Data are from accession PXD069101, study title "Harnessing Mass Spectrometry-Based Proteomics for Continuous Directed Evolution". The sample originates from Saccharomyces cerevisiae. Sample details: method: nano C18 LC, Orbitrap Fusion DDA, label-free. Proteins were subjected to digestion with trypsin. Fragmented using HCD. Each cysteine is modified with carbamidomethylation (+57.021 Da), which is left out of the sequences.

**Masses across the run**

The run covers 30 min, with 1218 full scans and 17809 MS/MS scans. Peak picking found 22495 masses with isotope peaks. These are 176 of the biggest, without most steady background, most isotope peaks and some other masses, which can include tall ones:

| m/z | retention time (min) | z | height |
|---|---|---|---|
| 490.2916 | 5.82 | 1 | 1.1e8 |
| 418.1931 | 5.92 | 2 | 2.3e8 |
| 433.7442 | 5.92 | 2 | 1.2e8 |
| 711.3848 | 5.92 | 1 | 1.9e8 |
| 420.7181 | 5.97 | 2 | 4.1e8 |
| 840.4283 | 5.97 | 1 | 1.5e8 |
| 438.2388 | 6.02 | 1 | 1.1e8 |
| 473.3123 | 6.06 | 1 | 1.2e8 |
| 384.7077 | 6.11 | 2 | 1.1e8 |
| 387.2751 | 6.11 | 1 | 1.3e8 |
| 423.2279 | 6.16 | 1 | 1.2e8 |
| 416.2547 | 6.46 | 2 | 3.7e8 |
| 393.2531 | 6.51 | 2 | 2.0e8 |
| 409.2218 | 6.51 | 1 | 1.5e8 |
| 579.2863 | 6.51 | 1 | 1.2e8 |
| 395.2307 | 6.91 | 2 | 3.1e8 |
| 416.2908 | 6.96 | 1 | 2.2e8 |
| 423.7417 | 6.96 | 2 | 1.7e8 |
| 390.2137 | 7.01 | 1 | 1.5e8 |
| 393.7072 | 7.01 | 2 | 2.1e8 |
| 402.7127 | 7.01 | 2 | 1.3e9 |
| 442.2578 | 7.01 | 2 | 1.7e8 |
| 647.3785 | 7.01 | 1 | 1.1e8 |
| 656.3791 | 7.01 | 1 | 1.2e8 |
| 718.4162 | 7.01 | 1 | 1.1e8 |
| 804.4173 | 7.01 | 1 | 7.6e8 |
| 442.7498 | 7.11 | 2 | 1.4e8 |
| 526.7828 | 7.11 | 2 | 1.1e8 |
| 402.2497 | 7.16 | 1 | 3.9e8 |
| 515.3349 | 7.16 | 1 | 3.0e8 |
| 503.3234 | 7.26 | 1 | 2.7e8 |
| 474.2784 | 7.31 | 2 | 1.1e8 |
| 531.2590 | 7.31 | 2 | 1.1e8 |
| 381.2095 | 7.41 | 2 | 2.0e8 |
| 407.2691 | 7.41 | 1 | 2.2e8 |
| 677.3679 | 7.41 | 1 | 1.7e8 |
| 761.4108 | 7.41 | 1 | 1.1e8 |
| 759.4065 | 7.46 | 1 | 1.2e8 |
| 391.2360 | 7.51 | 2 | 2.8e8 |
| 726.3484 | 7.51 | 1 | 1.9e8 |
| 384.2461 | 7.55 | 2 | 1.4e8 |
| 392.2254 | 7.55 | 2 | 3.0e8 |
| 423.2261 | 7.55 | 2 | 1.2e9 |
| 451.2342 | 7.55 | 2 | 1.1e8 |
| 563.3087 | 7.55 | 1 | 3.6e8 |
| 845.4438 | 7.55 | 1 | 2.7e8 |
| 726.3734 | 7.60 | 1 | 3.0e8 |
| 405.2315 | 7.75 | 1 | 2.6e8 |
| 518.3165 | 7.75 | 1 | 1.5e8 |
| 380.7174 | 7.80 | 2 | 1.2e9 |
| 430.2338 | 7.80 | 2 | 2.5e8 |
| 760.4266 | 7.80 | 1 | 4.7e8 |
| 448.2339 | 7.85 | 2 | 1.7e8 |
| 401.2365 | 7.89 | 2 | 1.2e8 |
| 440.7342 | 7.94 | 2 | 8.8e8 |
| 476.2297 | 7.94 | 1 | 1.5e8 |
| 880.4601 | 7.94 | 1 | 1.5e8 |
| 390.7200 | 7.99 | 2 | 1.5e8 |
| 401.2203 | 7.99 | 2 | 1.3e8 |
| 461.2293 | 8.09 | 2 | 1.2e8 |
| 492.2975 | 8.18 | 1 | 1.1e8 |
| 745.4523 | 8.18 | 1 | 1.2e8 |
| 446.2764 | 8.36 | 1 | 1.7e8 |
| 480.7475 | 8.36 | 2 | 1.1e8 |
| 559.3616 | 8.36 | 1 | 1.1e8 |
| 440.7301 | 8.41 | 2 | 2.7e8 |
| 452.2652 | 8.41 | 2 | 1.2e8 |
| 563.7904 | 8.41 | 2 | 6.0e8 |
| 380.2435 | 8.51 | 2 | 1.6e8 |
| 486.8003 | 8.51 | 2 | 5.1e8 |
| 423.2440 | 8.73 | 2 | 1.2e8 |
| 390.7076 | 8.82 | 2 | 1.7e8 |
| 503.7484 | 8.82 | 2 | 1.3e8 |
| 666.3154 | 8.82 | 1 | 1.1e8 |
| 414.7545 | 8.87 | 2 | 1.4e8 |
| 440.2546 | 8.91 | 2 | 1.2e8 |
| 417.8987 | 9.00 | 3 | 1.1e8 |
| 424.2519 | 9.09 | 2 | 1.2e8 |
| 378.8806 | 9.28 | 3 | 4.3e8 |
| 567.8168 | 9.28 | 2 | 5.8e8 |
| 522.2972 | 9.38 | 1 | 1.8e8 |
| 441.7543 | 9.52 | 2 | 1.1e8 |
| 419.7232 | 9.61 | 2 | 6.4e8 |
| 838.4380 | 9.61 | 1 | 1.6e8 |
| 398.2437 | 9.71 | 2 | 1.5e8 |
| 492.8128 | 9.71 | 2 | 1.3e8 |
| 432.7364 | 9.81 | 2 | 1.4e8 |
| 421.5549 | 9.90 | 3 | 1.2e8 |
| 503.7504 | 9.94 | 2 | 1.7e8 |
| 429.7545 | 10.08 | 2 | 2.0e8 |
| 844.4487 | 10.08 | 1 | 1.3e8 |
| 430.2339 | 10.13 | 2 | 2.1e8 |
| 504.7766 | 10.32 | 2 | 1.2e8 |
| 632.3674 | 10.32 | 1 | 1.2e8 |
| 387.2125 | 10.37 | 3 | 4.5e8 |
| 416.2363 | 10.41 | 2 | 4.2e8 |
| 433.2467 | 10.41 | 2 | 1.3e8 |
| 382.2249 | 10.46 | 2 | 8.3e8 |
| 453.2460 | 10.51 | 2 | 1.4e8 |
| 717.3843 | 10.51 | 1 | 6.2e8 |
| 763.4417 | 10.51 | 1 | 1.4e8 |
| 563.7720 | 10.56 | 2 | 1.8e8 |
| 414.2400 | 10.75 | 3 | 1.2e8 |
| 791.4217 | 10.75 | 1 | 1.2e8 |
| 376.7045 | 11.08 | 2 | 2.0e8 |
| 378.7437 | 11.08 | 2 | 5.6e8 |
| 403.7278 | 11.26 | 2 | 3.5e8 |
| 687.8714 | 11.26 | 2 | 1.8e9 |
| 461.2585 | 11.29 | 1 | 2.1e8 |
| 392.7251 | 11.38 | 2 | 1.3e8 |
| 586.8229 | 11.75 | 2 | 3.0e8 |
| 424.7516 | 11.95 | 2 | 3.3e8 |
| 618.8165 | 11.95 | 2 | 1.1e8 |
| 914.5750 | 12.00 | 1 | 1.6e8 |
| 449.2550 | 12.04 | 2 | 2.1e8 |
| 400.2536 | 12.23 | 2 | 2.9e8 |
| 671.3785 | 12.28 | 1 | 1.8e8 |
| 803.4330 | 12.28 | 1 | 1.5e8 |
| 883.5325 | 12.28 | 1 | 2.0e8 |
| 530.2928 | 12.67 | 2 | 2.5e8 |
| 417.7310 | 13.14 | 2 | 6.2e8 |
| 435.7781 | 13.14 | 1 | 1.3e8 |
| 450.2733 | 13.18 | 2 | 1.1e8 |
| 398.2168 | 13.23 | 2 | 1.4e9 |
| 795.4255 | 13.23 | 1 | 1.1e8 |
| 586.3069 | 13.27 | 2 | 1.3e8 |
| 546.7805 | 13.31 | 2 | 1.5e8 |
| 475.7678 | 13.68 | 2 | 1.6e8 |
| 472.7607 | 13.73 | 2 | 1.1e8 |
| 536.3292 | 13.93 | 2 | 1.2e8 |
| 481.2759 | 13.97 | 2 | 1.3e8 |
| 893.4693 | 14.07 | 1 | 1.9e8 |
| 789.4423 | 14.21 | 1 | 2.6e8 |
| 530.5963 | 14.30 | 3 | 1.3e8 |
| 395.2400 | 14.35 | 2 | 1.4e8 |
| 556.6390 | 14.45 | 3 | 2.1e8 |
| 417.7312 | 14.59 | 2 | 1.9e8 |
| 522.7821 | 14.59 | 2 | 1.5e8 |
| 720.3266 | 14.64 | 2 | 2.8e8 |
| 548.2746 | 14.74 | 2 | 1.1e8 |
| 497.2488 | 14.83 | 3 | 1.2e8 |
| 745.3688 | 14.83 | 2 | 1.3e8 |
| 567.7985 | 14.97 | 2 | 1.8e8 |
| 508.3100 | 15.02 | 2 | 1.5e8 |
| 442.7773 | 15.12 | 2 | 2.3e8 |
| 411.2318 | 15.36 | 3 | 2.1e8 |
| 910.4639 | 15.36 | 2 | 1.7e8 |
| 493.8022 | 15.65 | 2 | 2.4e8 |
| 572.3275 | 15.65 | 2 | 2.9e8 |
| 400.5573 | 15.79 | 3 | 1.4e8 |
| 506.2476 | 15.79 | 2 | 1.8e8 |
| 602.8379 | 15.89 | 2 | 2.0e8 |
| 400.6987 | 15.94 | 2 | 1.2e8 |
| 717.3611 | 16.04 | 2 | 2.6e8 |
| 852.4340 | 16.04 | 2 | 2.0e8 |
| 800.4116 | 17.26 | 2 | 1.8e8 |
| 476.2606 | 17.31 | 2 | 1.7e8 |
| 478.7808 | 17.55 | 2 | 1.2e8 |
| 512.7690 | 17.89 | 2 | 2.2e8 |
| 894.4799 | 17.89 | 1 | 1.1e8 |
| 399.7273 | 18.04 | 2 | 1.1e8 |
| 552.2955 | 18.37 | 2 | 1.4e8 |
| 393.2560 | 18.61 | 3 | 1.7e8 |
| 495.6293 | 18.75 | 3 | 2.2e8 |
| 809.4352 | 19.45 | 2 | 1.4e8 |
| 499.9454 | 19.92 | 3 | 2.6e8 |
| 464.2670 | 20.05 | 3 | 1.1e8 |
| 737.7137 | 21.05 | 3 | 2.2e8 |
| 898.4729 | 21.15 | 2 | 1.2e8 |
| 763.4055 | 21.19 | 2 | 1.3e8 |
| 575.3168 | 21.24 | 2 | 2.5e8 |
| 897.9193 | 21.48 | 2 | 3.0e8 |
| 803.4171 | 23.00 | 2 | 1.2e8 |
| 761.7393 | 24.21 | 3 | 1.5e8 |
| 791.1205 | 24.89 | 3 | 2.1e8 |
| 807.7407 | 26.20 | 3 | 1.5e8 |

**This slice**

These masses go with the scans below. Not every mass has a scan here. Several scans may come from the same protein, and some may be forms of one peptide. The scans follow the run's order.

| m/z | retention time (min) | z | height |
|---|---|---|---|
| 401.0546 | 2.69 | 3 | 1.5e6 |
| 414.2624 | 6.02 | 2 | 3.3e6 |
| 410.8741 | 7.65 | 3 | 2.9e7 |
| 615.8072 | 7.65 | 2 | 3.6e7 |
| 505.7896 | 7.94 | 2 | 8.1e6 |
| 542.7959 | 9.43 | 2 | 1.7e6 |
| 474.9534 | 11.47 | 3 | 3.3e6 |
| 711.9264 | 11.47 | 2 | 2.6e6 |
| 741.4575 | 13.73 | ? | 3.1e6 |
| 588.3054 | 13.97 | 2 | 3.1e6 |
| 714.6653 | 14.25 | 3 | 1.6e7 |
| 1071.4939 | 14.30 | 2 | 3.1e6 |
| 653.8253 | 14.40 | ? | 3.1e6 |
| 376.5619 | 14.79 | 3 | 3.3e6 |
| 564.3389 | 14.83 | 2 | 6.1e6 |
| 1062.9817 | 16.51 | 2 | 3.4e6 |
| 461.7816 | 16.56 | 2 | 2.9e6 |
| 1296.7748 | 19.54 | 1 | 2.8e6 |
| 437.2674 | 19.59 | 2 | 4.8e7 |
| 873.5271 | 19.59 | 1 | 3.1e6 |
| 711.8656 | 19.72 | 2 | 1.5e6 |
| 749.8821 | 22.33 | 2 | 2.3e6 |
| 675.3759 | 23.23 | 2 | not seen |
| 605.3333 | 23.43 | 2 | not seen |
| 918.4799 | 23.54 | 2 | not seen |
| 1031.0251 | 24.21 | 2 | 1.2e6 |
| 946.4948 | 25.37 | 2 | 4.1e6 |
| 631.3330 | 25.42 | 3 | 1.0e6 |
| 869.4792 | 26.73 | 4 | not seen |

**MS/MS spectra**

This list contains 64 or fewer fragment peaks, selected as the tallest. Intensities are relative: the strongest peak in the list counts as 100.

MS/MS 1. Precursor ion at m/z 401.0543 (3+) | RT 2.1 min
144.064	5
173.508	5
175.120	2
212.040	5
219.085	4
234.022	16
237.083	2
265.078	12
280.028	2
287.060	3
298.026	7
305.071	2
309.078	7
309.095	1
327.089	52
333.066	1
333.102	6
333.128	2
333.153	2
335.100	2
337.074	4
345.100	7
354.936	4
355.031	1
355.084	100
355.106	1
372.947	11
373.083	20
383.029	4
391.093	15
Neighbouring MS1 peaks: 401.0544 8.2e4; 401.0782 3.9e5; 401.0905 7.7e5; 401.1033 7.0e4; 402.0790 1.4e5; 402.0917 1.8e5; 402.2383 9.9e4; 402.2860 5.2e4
Top hit: not identified

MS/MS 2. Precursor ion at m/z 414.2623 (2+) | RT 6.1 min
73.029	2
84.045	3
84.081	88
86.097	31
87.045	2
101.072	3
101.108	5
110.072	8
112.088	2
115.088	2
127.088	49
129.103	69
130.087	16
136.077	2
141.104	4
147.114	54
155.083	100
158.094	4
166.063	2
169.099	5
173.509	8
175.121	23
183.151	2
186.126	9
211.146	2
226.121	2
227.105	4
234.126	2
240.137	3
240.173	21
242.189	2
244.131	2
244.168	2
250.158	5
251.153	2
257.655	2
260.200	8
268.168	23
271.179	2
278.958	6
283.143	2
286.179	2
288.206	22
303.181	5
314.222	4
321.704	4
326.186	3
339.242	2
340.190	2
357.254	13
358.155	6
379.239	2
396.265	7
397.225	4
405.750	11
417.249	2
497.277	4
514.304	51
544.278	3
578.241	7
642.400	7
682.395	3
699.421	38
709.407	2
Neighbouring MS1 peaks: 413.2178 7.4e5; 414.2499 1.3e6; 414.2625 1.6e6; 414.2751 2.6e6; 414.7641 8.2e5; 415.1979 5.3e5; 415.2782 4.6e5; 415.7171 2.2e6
Top hit: KGKPELR [very high]
From: Large ribosomal subunit protein uL14A (RPL23A, P0CX41)
Fragment matches:
84.045 → immonium E-H2O
84.081 → immonium K-NH3
86.097 → immonium L/I
101.108 → a1
112.088 → immonium R-NH3
158.094 → y1-NH3
169.099 → b2-NH3
175.121 → y1
186.126 → b2
257.655 → y4++
271.179 → y2-NH3
288.206 → y2
314.222 → b3
321.704 → y5++
340.190 → internal PEL
405.750 → parent-NH3++
417.249 → y3
497.277 → y4-NH3
514.304 → y4
642.400 → y5
682.395 → y6-NH3
699.421 → y6

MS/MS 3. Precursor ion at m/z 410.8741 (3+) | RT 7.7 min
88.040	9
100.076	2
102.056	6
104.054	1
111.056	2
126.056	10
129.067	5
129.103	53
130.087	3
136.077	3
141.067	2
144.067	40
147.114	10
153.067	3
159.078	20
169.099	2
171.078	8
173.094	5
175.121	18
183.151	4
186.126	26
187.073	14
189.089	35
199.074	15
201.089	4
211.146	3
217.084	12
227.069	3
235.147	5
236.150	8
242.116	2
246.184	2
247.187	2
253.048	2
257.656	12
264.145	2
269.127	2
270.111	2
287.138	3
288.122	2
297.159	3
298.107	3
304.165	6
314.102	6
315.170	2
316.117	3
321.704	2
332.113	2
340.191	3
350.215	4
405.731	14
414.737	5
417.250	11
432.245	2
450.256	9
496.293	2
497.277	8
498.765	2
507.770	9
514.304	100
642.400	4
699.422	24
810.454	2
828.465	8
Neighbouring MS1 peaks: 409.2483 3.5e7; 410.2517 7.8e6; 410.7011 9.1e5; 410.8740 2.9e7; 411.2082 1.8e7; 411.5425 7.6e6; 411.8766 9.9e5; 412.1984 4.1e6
Top hit: DTDAEGKPLER [very high]
From: Elongation factor 2 (EFT1, P32324)
Fragment matches:
88.040 → a1
102.056 → immonium E
159.078 → internal DA-CO
173.094 → internal AE-CO
175.121 → y1
183.151 → internal PL-CO
186.126 → internal GK
187.073 → internal DA
189.089 → a2
199.074 → b2-H2O
201.089 → internal AE
211.146 → internal PL
217.084 → b2
257.656 → y4++
270.111 → internal TDA-H2O
287.138 → y2-NH3
288.122 → internal TDA
297.159 → internal EGK-H2O
298.107 → internal DAE-H2O
304.165 → y2
314.102 → b3-H2O
315.170 → internal EGK
316.117 → internal DAE
321.704 → y5++
332.113 → b3
340.191 → internal PLE
350.215 → y6++
405.731 → y7-H2O++
414.737 → y7++
417.250 → y3
450.256 → y8++
496.293 → y4-H2O
497.277 → y4-NH3
498.765 → y9-H2O++
507.770 → y9++
514.304 → y4
642.400 → y5
699.422 → y6
810.454 → y7-H2O
828.465 → y7

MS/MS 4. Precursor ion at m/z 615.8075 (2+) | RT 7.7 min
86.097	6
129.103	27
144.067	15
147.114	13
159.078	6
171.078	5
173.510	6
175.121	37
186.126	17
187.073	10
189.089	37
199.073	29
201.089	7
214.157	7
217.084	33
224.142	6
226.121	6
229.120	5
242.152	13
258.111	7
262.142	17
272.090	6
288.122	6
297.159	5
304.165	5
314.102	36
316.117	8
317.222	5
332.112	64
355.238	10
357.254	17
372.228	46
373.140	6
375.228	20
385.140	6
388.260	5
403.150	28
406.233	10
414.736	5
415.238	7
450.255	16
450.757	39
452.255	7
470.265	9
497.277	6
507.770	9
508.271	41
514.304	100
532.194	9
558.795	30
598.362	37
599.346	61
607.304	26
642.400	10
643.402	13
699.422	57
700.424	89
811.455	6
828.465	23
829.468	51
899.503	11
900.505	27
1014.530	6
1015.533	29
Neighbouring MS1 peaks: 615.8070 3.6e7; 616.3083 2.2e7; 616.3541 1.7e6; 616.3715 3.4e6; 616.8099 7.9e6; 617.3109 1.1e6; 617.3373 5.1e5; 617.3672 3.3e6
Same neutral mass as scan 3, at another charge and at about the same time. The peaks in common include that scan's y2, y4, y5, y6, y7, y7++, y8++ and y9++.
Top hit: DTDAEGKPLER [very high]
From: Elongation factor 2 (EFT1, P32324)
Fragment matches:
86.097 → immonium L/I
159.078 → internal DA-CO
175.121 → y1
186.126 → internal GK
187.073 → internal DA
189.089 → a2
199.073 → b2-H2O
201.089 → internal AE
217.084 → b2
258.111 → internal AEG
288.122 → internal TDA
304.165 → y2
314.102 → b3-H2O
316.117 → internal DAE
332.112 → b3
373.140 → internal DAEG
385.140 → b4-H2O
403.150 → b4
414.736 → y7++
450.255 → y8++
497.277 → y4-NH3
507.770 → y9++
514.304 → y4
532.194 → b5
642.400 → y5
699.422 → y6
828.465 → y7
899.503 → y8
1014.530 → y9

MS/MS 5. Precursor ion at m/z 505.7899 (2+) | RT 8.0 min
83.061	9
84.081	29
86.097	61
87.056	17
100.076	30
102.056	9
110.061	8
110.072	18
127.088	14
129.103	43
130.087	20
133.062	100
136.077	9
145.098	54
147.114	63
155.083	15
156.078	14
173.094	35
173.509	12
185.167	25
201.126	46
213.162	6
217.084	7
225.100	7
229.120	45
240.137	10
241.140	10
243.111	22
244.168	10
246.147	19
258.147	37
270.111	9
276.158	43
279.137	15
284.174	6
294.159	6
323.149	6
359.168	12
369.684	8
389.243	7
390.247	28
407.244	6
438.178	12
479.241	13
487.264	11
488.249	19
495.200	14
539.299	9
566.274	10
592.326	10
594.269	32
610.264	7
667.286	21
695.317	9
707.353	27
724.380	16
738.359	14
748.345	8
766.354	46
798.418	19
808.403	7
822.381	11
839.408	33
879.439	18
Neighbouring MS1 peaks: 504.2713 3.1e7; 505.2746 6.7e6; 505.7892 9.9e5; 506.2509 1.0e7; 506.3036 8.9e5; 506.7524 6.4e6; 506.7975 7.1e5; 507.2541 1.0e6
Top hit: LVGQESIHK [low]
From: Polyol phosphate phosphatase PYP1 (PYP1, P53981), if the peptide is right
Fragment matches:
84.081 → immonium K-NH3
86.097 → immonium L/I
102.056 → immonium E
110.072 → immonium H
129.103 → y1-H2O
130.087 → y1-NH3
147.114 → y1
185.167 → a2
213.162 → b2
284.174 → y2
798.418 → y7

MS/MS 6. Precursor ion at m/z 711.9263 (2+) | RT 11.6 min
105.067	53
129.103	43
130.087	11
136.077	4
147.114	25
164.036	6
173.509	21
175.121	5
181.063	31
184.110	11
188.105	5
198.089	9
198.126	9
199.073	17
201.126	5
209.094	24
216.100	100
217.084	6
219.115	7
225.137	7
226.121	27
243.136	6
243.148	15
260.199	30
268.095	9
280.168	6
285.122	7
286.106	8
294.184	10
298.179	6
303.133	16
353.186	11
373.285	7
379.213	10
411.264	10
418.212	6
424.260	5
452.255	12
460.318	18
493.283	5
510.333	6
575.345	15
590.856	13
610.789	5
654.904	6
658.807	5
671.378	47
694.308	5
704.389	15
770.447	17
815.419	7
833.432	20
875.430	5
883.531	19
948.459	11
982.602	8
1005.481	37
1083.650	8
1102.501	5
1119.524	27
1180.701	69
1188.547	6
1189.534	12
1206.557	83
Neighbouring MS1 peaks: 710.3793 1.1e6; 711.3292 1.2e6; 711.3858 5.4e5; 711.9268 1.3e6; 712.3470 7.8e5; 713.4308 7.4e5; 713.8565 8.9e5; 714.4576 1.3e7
Top hit: NKPTVLVPTTAGPK [very high]
From: Saccharopine dehydrogenase [NAD(+), L-lysine-forming] (LYS1, P38998)
Fragment matches:
129.103 → y1-H2O
130.087 → y1-NH3
147.114 → y1
225.137 → b2-H2O
226.121 → b2-NH3
243.148 → b2
280.168 → internal PTV-H2O
298.179 → internal PTV
411.264 → internal PTVL
510.333 → internal PTVLV
590.856 → y12++
654.904 → y13++
671.378 → y7
770.447 → y8
883.531 → y9
982.602 → y10
1083.650 → y11
1180.701 → y12

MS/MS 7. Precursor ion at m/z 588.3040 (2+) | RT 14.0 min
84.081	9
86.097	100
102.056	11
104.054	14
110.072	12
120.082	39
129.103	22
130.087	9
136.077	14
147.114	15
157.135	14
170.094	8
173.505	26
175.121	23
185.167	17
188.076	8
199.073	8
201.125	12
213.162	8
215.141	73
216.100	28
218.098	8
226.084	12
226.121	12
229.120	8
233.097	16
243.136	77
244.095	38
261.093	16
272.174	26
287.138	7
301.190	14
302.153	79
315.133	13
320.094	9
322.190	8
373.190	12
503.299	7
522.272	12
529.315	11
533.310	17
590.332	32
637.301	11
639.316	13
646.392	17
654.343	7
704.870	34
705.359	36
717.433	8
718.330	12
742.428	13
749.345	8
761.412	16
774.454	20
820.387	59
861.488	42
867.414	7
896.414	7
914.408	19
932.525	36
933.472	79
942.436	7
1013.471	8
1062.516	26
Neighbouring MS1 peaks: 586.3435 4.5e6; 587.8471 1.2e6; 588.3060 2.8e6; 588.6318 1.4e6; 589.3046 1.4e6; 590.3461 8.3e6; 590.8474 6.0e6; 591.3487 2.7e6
Top hit: IEIDDSTNLR [very high]
From: Putative glucokinase-2 (EMI2, Q04409)
Fragment matches:
86.097 → immonium L/I
102.056 → immonium E
175.121 → y1
215.141 → a2
243.136 → b2
503.299 → y4
590.332 → y5
705.359 → y6
820.387 → y7
933.472 → y8
1062.516 → y9

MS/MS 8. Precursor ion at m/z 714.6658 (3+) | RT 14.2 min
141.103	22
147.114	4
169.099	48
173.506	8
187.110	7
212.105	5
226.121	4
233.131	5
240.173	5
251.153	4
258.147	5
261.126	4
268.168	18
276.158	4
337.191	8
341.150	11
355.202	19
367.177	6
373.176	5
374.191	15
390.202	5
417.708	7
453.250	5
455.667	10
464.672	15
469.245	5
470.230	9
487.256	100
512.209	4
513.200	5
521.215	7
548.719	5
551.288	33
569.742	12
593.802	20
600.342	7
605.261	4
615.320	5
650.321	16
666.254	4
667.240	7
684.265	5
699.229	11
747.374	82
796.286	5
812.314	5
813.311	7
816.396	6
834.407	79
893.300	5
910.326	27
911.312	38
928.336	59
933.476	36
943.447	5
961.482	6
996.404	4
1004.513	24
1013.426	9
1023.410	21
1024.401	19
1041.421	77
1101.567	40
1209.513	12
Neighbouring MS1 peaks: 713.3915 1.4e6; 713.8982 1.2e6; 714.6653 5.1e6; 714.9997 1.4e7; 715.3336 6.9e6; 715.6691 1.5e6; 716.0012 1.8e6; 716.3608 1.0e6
Top hit: QTHSDDEDLPAVSPYPNEK [very high]
From: Saccharopine dehydrogenase [NAD(+), L-lysine-forming] (LYS1, P38998)
Fragment matches:
141.103 → internal PA-CO
147.114 → y1
169.099 → internal PA
187.110 → internal VS
212.105 → b2-H2O
233.131 → internal PY-CO
258.147 → y2-H2O
261.126 → internal PY
268.168 → internal PAV
276.158 → y2
341.150 → internal PNE
355.202 → internal PAVS
367.177 → b3
373.176 → y3-NH3
374.191 → y6++
390.202 → y3
417.708 → y7++
455.667 → b8-H2O++
464.672 → b8++
469.245 → y4-H2O
470.230 → y4-NH3
487.256 → y4
512.209 → b9-H2O++
521.215 → b9++
551.288 → y10++
569.742 → b10++
605.261 → b11++
615.320 → internal PAVSPY
650.321 → y5
666.254 → b6-H2O
667.240 → b6-NH3
684.265 → b6
747.374 → y6
796.286 → b7-NH3
813.311 → b7
816.396 → y7-H2O
834.407 → y7
910.326 → b8-H2O
911.312 → b8-NH3
928.336 → b8
933.476 → y8
1004.513 → y9
1013.426 → a9
1023.410 → b9-H2O
1024.401 → b9-NH3
1041.421 → b9
1101.567 → y10
1209.513 → b11

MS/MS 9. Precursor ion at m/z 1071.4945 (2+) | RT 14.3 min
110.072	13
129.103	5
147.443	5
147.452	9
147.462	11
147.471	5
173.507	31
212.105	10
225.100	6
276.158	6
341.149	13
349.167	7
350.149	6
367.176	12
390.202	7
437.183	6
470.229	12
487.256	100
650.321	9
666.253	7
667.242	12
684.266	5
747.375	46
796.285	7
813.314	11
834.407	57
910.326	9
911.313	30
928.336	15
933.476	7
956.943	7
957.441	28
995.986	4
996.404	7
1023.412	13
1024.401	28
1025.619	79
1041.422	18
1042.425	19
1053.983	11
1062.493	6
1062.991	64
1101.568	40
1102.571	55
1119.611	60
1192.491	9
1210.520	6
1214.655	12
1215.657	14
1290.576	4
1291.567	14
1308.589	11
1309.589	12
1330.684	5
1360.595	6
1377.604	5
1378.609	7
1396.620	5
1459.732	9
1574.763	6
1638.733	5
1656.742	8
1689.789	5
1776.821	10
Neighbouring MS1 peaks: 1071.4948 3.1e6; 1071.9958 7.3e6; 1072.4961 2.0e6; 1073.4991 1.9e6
Same neutral mass as scan 8, in a different charge state and at about the same time. Recurring here: that scan's y2, y3, y4, y5, y6, y7, y8 and y10.
Top hit: QTHSDDEDLPAVSPYPNEK [very high]
From: Saccharopine dehydrogenase [NAD(+), L-lysine-forming] (LYS1, P38998)
Fragment matches:
110.072 → immonium H
129.103 → y1-H2O
212.105 → b2-H2O
225.100 → internal HS
276.158 → y2
341.149 → internal PNE
349.167 → b3-H2O
350.149 → b3-NH3
367.176 → b3
390.202 → y3
437.183 → b4-NH3
470.229 → y4-NH3
487.256 → y4
650.321 → y5
666.253 → b6-H2O
667.242 → b6-NH3
684.266 → b6
747.375 → y6
796.285 → b7-NH3
813.314 → b7
834.407 → y7
910.326 → b8-H2O
911.313 → b8-NH3
928.336 → b8
933.476 → y8
956.943 → y17++
1023.412 → b9-H2O
1024.401 → b9-NH3
1041.422 → b9
1042.425 → b9 isotope
1062.493 → parent-H2O++
1062.991 → parent-NH3++
1101.568 → y10
1192.491 → b11-NH3
1214.655 → y11
1215.657 → y11 isotope
1290.576 → b12-H2O
1291.567 → b12-NH3
1308.589 → b12
1309.589 → b12 isotope
1377.604 → b13-H2O
1378.609 → b13-H2O isotope

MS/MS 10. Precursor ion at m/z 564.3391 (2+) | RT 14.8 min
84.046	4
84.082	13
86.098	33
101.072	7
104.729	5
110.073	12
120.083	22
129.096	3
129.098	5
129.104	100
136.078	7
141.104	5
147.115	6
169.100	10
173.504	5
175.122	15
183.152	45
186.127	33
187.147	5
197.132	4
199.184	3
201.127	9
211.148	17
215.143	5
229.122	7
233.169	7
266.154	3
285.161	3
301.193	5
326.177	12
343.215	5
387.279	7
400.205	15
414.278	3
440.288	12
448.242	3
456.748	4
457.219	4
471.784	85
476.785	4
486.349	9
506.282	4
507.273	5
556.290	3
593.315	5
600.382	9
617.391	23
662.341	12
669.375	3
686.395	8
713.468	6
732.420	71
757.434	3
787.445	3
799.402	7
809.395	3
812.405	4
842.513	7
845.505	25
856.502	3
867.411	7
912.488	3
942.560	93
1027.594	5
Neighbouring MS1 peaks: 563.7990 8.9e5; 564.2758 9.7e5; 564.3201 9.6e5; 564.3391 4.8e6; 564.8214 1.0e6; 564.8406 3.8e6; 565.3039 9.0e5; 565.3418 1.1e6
Top hit: GKPIDMVIVR [very high]
From: Homoisocitrate dehydrogenase, mitochondrial (LYS12, P40495)
Fragment matches:
84.082 → immonium K-NH3
86.098 → immonium L/I
169.100 → b2-NH3
175.122 → y1
183.152 → internal PI-CO
186.127 → b2
201.127 → internal ID-CO
211.148 → internal PI
229.122 → internal ID
266.154 → b3-NH3
326.177 → internal PID
387.279 → y3
457.219 → internal PIDM
471.784 → y8++
486.349 → y4
556.290 → internal PIDMV
617.391 → y5
669.375 → internal PIDMVI
732.420 → y6
845.505 → y7
942.560 → y8

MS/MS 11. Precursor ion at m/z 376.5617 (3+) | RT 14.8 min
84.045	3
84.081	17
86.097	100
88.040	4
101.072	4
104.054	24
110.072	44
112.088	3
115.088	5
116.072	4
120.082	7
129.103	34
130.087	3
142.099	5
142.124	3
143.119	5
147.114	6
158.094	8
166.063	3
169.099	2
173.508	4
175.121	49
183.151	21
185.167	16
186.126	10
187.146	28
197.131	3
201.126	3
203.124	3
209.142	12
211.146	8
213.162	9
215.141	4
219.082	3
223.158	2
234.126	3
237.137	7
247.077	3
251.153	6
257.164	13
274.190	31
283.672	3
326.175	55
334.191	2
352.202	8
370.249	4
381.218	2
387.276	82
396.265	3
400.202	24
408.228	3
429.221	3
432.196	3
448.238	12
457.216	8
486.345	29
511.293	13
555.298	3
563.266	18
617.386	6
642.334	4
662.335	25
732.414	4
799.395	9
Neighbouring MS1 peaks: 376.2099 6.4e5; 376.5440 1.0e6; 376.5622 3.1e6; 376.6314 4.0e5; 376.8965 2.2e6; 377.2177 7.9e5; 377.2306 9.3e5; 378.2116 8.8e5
The same neutral mass as scan 10, in a different charge state and at about the same time. Recurring here: that scan's b2, y1, y3, y4, y5 and y6.
Top hit: GKPIDMVIVR [very high]
From: Homoisocitrate dehydrogenase, mitochondrial (LYS12, P40495)
Fragment matches:
84.081 → immonium K-NH3
86.097 → immonium L/I
88.040 → immonium D
104.054 → immonium M
112.088 → immonium R-NH3
158.094 → y1-NH3
169.099 → b2-NH3
175.121 → y1
183.151 → internal PI-CO
185.167 → internal VI-CO
186.126 → b2
211.146 → internal PI
213.162 → internal VI
219.082 → internal DM-CO
247.077 → internal DM
257.164 → y2-NH3
274.190 → y2
326.175 → internal PID
370.249 → y3-NH3
387.276 → y3
396.265 → b4
457.216 → internal PIDM
486.345 → y4
511.293 → b5
617.386 → y5
642.334 → b6
732.414 → y6

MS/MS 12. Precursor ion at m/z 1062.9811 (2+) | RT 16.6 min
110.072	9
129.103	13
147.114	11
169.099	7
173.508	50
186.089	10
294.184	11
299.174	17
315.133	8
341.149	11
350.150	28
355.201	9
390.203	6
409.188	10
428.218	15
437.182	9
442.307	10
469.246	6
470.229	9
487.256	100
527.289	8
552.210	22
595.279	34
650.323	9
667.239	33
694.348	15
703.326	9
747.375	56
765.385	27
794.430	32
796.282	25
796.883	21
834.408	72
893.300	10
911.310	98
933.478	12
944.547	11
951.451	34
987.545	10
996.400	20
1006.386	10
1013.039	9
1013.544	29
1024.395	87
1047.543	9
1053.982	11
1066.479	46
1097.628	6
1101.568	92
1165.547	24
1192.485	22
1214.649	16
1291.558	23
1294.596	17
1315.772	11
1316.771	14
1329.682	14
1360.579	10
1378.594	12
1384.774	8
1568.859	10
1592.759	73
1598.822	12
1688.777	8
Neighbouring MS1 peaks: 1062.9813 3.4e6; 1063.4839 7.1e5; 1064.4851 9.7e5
Relative to scan 9, the neutral mass is about 17.03 Da lighter. Recurring here: scan 9's y3, y4, y5, y6, y7, y8, y10 and y11. Moved by the same mass: scan 9's b3 to 350.150, b6 to 667.239, b7 to 796.282, b8 to 911.310, b9 to 1024.395.
Top hit: (-17.03)-QTHSDDEDLPAVSPYPNEK [very high]
From: Saccharopine dehydrogenase [NAD(+), L-lysine-forming] (LYS1, P38998)
Fragment matches:
110.072 → immonium H
129.103 → y1-H2O
147.114 → y1
169.099 → internal PA
341.149 → internal PNE
350.150 → b3
355.201 → internal PAVS
390.203 → y3
409.188 → a4
437.182 → b4
469.246 → y4-H2O
470.229 → y4-NH3
487.256 → y4
552.210 → b5
650.323 → y5
667.239 → b6
747.375 → y6
796.282 → b7
834.408 → y7
893.300 → b8-H2O
911.310 → b8
933.478 → y8
996.400 → a9
1006.386 → b9-H2O
1024.395 → b9
1053.982 → parent-H2O++
1101.568 → y10
1192.485 → b11
1214.649 → y11
1291.558 → b12
1329.682 → y12
1360.579 → b13-H2O
1378.594 → b13
1688.777 → y15

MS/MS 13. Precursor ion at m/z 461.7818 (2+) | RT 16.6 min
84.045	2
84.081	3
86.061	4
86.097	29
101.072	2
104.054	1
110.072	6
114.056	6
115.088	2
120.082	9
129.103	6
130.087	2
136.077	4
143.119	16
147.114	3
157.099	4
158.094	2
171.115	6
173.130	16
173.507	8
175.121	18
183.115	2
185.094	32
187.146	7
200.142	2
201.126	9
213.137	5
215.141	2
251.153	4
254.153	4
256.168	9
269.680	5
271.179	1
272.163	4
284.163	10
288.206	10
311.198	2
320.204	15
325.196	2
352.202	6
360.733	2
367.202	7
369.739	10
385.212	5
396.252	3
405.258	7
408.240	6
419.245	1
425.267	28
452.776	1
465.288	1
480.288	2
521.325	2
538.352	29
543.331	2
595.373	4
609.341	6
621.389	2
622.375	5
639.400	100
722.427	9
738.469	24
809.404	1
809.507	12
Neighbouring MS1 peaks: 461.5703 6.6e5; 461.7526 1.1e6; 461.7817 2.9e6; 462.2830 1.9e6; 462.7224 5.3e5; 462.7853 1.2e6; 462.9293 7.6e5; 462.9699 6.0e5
Top hit: (+42.01)-AAVTLHLR [very high]
From: Saccharopine dehydrogenase [NAD(+), L-lysine-forming] (LYS1, P38998)
Fragment matches:
86.061 → a1
86.097 → immonium L/I
110.072 → immonium H
114.056 → b1
143.119 → internal AV-CO
157.099 → a2
158.094 → y1-NH3
171.115 → internal AV
173.130 → internal VT-CO
175.121 → y1
183.115 → internal VT-H2O
185.094 → b2
187.146 → internal TL-CO
201.126 → internal VT
215.141 → internal TL
251.153 → internal LH
254.153 → internal AVT-H2O
256.168 → a3
269.680 → y4++
271.179 → y2-NH3
272.163 → internal AVT
284.163 → b3
288.206 → y2
311.198 → y5-H2O++
320.204 → y5++
352.202 → internal TLH
360.733 → y6-H2O++
367.202 → b4-H2O
369.739 → y6++
385.212 → b4
396.252 → y7-H2O++
405.258 → y7++
408.240 → y3-NH3
425.267 → y3
452.776 → parent-H2O++
465.288 → internal TLHL
480.288 → b5-H2O
521.325 → y4-NH3
538.352 → y4
621.389 → y5-H2O
622.375 → y5-NH3
639.400 → y5
738.469 → y6
809.507 → y7

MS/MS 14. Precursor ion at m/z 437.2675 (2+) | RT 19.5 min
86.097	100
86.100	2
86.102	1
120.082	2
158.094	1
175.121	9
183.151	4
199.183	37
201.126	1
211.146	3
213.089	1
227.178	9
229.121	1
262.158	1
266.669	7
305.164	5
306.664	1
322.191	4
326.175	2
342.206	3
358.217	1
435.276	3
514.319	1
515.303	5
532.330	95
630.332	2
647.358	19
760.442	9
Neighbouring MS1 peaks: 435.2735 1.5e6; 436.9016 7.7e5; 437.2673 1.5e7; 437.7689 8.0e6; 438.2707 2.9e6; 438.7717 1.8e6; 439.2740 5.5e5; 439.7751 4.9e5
Top hit: ILDPIFR [very high]
From: Elongation factor 2 (EFT1, P32324)
Fragment matches:
86.097 → immonium L/I
120.082 → immonium F
158.094 → y1-NH3
175.121 → y1
183.151 → internal PI-CO
199.183 → a2
201.126 → internal LD-CO
211.146 → internal PI
213.089 → internal DP
227.178 → b2
229.121 → internal LD
266.669 → y4++
305.164 → y2-NH3
322.191 → y2
326.175 → internal LDP
342.206 → b3
358.217 → internal PIF
435.276 → y3
514.319 → y4-H2O
515.303 → y4-NH3
532.330 → y4
630.332 → y5-NH3
647.358 → y5
760.442 → y6

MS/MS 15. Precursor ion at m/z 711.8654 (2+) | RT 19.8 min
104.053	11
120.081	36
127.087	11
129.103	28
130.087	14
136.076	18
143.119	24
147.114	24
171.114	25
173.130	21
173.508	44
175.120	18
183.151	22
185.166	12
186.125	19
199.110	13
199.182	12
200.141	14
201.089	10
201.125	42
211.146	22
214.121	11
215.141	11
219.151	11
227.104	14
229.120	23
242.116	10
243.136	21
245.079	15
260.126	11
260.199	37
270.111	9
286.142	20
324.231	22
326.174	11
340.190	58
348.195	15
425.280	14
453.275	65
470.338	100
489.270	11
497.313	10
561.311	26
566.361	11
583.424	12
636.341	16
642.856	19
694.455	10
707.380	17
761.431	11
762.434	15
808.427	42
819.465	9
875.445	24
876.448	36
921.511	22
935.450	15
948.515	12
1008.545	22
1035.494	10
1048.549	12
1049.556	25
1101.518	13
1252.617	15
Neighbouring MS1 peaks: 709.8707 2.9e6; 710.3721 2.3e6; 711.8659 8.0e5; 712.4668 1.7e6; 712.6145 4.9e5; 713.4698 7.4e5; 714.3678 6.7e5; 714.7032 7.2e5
Top hit: VADESLTAFNDLK [very high]
From: Cofilin (COF1, Q03048)
Fragment matches:
120.081 → immonium F
129.103 → y1-H2O
130.087 → y1-NH3
143.119 → a2
147.114 → y1
171.114 → b2
260.199 → y2
286.142 → b3
489.270 → y4
636.341 → y5
707.380 → y6
808.427 → y7
921.511 → y8
1008.545 → y9
1252.617 → y11

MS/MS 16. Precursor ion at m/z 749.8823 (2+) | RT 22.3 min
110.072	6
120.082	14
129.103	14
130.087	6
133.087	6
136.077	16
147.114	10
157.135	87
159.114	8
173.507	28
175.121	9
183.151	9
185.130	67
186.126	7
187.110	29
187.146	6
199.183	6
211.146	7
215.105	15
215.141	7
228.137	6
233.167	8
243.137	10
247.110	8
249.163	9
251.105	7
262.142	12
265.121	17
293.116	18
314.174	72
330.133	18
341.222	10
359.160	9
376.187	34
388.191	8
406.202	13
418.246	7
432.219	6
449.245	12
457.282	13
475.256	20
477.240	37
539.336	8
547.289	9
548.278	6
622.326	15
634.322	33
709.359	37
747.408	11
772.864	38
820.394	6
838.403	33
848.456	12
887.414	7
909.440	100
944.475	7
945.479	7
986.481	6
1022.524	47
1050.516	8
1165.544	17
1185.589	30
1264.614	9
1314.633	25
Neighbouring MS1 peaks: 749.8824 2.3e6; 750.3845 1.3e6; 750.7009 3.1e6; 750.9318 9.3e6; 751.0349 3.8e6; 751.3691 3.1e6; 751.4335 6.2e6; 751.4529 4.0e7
Top hit: AIEYIAESFVNDK [very high]
From: Deoxyhypusine hydroxylase (LIA1, P47120)
Fragment matches:
120.082 → immonium F
129.103 → y1-H2O
130.087 → y1-NH3
136.077 → immonium Y
147.114 → y1
157.135 → a2
185.130 → b2
215.141 → internal IE-CO
243.137 → internal IE
262.142 → y2
265.121 → internal EY-CO
293.116 → internal EY
314.174 → b3
359.160 → y3-NH3
376.187 → y3
388.191 → internal IEY-H2O
406.202 → internal IEY
449.245 → a4
475.256 → y4
477.240 → b4
622.326 → y5
709.359 → y6
820.394 → y7-H2O
838.403 → y7
909.440 → y8
1022.524 → y9
1185.589 → y10
1314.633 → y11

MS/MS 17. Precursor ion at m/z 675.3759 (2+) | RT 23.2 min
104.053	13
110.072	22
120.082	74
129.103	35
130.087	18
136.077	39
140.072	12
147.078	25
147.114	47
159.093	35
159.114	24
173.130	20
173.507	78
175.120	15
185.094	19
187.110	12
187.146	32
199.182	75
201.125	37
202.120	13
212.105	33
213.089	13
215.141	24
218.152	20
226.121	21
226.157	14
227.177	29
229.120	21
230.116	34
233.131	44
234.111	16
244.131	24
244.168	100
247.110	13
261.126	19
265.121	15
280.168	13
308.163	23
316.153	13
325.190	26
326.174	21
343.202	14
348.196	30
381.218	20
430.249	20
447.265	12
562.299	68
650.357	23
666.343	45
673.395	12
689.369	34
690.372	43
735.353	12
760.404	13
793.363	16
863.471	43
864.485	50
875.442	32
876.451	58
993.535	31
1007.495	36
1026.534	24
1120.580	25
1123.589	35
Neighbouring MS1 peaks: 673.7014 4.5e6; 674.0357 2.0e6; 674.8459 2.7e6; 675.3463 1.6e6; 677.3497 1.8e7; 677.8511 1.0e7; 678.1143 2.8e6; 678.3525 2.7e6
Top hit: AATLETIFQVEK [high]
From: Protein ATP12, mitochondrial (ATP12, P22135)
Fragment matches:
120.082 → immonium F
129.103 → y1-H2O
130.087 → y1-NH3
147.114 → y1
226.121 → b3-H2O
244.131 → b3
650.357 → y5
864.485 → y7
993.535 → y8

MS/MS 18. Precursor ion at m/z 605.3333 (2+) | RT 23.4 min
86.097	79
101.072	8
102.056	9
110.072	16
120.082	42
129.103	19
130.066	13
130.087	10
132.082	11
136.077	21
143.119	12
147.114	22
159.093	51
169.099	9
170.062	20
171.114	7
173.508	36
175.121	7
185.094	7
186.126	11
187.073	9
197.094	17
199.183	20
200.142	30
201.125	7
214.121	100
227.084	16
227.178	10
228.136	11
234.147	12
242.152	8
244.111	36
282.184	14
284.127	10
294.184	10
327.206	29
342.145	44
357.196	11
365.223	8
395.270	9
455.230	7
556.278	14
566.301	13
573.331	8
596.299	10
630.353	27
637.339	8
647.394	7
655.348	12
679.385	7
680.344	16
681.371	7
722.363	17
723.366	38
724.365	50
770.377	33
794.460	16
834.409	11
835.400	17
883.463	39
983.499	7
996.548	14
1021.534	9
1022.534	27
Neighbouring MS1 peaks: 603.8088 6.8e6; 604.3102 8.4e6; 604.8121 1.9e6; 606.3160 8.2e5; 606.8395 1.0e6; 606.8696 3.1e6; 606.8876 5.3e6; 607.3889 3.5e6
Top hit: VNILDVTLHAD [very high]
From: Elongation factor 2 (EFT1, P32324)
Fragment matches:
86.097 → immonium L/I
110.072 → immonium H
186.126 → a2
187.073 → y2-H2O
197.094 → b2-NH3
214.121 → b2
327.206 → b3
342.145 → y3
455.230 → y4
556.278 → y5
637.339 → y6-H2O
655.348 → y6
770.377 → y7
883.463 → y8
996.548 → y9

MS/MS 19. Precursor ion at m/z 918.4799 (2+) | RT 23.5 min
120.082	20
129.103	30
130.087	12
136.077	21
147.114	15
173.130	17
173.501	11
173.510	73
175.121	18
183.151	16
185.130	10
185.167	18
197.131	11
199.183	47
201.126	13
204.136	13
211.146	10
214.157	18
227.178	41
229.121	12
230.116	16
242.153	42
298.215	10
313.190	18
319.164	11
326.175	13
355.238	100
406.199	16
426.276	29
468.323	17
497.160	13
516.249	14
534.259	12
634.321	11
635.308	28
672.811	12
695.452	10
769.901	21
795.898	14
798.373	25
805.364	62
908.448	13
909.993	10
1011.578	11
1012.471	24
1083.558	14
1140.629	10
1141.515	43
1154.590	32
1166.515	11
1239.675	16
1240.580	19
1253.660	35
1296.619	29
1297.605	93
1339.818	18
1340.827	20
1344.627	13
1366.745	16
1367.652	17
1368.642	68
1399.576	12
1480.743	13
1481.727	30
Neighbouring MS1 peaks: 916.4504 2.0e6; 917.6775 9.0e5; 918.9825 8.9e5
Top hit: unassigned

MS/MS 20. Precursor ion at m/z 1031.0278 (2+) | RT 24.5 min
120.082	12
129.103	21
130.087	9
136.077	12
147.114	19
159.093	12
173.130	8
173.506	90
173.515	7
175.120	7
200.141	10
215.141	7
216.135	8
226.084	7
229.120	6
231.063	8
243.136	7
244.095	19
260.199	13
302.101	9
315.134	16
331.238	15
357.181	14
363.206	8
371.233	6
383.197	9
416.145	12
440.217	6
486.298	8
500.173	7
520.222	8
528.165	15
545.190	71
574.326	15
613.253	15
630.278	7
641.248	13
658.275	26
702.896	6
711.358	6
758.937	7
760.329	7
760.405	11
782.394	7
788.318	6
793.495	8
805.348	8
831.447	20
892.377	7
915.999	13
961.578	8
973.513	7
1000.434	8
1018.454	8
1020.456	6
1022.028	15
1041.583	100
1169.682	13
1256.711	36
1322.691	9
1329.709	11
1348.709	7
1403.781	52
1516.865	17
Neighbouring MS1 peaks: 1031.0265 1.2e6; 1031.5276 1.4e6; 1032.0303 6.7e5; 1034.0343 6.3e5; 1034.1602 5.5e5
Top hit: DDANEIFSKPIAWNEALK [very high]
From: Saccharopine dehydrogenase [NADP(+), L-glutamate-forming] (LYS9, P38999)
Fragment matches:
120.082 → immonium F
129.103 → y1-H2O
130.087 → y1-NH3
147.114 → y1
159.093 → immonium W
215.141 → internal EI-CO
216.135 → internal SK
226.084 → internal NE-H2O
231.063 → b2
243.136 → internal EI
244.095 → internal NE
260.199 → y2
302.101 → b3
315.134 → internal ANE
331.238 → y3
357.181 → internal NEI
363.206 → internal FSK
416.145 → b4
528.165 → b5-NH3
545.190 → b5
574.326 → y5
630.278 → a6
641.248 → b6-NH3
658.275 → b6
758.937 → y13++
760.405 → y6
788.318 → b7-NH3
805.348 → b7
831.447 → y7
892.377 → b8
915.999 → y16++
973.513 → y17++
1022.028 → parent-H2O++
1041.583 → y9
1169.682 → y10
1256.711 → y11
1403.781 → y12
1516.865 → y13

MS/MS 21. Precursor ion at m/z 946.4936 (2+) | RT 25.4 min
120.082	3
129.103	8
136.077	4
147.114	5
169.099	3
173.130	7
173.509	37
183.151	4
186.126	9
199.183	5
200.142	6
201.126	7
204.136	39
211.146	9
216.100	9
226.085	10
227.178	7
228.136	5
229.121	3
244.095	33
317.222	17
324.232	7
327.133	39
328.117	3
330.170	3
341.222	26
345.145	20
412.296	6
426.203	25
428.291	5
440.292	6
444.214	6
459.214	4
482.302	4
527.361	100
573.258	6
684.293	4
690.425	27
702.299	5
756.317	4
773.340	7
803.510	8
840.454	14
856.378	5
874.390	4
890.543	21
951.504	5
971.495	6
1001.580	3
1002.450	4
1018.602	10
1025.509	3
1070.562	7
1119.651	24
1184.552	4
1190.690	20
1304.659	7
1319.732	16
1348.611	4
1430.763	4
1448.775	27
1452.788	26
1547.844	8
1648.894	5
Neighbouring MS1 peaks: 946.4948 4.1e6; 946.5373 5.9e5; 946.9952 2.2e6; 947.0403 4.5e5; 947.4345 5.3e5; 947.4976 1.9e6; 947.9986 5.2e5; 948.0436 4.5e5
Top hit: NETVEEATQSLYPLIGK [very high]
From: Ketol-acid reductoisomerase, mitochondrial (ILV5, P06168)
Fragment matches:
129.103 → y1-H2O
136.077 → immonium Y
147.114 → y1
173.130 → internal TV-CO
183.151 → internal PL-CO
186.126 → y2-H2O
199.183 → internal LI-CO
201.126 → internal TV
204.136 → y2
211.146 → internal PL
216.100 → a2
226.085 → b2-H2O
227.178 → internal LI
229.121 → internal VE
244.095 → b2
317.222 → y3
324.232 → internal PLI
327.133 → b3-H2O
328.117 → b3-NH3
330.170 → internal ETV
345.145 → b3
412.296 → y4-H2O
426.203 → b4-H2O
444.214 → b4
459.214 → internal ETVE
527.361 → y5
573.258 → b5
684.293 → b6-H2O
690.425 → y6
702.299 → b6
756.317 → b7-NH3
773.340 → b7
803.510 → y7
856.378 → b8-H2O
874.390 → b8
890.543 → y8
1001.580 → y9-NH3
1002.450 → b9
1018.602 → y9
1119.651 → y10
1184.552 → b11-H2O
1190.690 → y11
1319.732 → y12
1348.611 → b12-NH3
1430.763 → y13-H2O
1448.775 → y13
1547.844 → y14
1648.894 → y15

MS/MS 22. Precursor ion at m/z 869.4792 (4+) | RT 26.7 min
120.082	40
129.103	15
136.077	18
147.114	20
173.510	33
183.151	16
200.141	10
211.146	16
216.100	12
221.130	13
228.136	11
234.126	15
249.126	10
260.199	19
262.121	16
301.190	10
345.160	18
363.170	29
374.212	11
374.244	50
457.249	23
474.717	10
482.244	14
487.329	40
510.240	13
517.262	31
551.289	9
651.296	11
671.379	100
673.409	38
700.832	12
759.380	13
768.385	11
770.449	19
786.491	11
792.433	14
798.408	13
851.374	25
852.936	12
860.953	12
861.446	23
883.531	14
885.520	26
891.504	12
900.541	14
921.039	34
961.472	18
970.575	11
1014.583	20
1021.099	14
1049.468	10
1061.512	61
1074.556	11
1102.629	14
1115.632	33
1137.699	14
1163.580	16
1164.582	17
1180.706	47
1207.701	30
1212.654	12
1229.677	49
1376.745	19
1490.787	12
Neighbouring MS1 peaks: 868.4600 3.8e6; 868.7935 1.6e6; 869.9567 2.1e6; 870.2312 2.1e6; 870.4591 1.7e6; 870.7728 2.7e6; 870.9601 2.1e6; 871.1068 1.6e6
Compared with scan 6, the neutral mass is about 2052.05 Da heavier. The peaks in common include that scan's y1, y7, y8, y9 and y12.
Top hit: ADTTNPHNPIPIYTVATVFNKPTVLVPTTAGPK [high]
From: Saccharopine dehydrogenase [NAD(+), L-lysine-forming] (LYS1, P38998)
Fragment matches:
120.082 → immonium F
129.103 → y1-H2O
136.077 → immonium Y
147.114 → y1
228.136 → y5-H2O++
301.190 → y3
374.212 → internal PIY
474.717 → b9++
671.379 → y7
759.380 → b14-H2O++
768.385 → b14++
770.449 → y8
851.374 → b8
883.531 → y9
885.520 → y17++
921.039 → y18++
970.575 → y19++
1021.099 → y20++
1061.512 → b10
1102.629 → y21++
1180.706 → y12
1207.701 → y23++

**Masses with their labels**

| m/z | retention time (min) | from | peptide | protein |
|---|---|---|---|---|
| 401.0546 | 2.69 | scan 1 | unknown | - |
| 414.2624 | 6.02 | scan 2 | KGKPELR | RPL23A |
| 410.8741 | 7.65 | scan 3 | DTDAEGKPLER | EFT1 |
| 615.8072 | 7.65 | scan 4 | DTDAEGKPLER | EFT1 |
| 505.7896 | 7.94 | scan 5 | LVGQESIHK (only a guess) | PYP1, if the peptide is right |
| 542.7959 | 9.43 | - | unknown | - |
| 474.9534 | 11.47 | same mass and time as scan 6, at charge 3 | NKPTVLVPTTAGPK | LYS1 |
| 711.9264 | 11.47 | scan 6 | NKPTVLVPTTAGPK | LYS1 |
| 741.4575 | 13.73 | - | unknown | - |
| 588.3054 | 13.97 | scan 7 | IEIDDSTNLR | EMI2 |
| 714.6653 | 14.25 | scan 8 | QTHSDDEDLPAVSPYPNEK | LYS1 |
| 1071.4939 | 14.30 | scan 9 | QTHSDDEDLPAVSPYPNEK | LYS1 |
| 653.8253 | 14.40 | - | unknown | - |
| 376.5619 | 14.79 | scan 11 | GKPIDMVIVR | LYS12 |
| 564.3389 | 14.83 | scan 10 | GKPIDMVIVR | LYS12 |
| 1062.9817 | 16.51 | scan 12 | (-17.03)-QTHSDDEDLPAVSPYPNEK | LYS1 |
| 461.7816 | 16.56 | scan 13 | (+42.01)-AAVTLHLR | LYS1 |
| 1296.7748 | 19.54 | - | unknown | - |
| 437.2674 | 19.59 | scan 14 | ILDPIFR | EFT1 |
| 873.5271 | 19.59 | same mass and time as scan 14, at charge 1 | ILDPIFR | EFT1 |
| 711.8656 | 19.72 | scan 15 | VADESLTAFNDLK | COF1 |
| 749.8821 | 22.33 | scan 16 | AIEYIAESFVNDK | LIA1 |
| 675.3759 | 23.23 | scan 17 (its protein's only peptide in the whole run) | AATLETIFQVEK | ATP12 (rests on one peptide) |
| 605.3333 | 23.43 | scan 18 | VNILDVTLHAD | EFT1 |
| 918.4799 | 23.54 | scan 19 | unknown | - |
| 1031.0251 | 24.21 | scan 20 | DDANEIFSKPIAWNEALK | LYS9 |
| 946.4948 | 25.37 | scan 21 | NETVEEATQSLYPLIGK | ILV5 |
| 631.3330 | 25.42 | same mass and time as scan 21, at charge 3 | NETVEEATQSLYPLIGK | ILV5 |
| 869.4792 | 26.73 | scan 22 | ADTTNPHNPIPIYTVATVFNKPTVLVPTTAGPK | LYS1 |

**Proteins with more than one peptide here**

- Scans 3, 4, 14 and 18: 3 peptides of Elongation factor 2 (EFT1, P32324). These scans cover residues 261-271, 277-283 and 686-696 of its 842 residues.
- Scans 6, 8, 9, 12, 13 and 22: 4 peptides of Saccharopine dehydrogenase [NAD(+), L-lysine-forming] (LYS1, P38998). These scans cover residues 2-9, 155-173 and 280-312 of its 373 residues.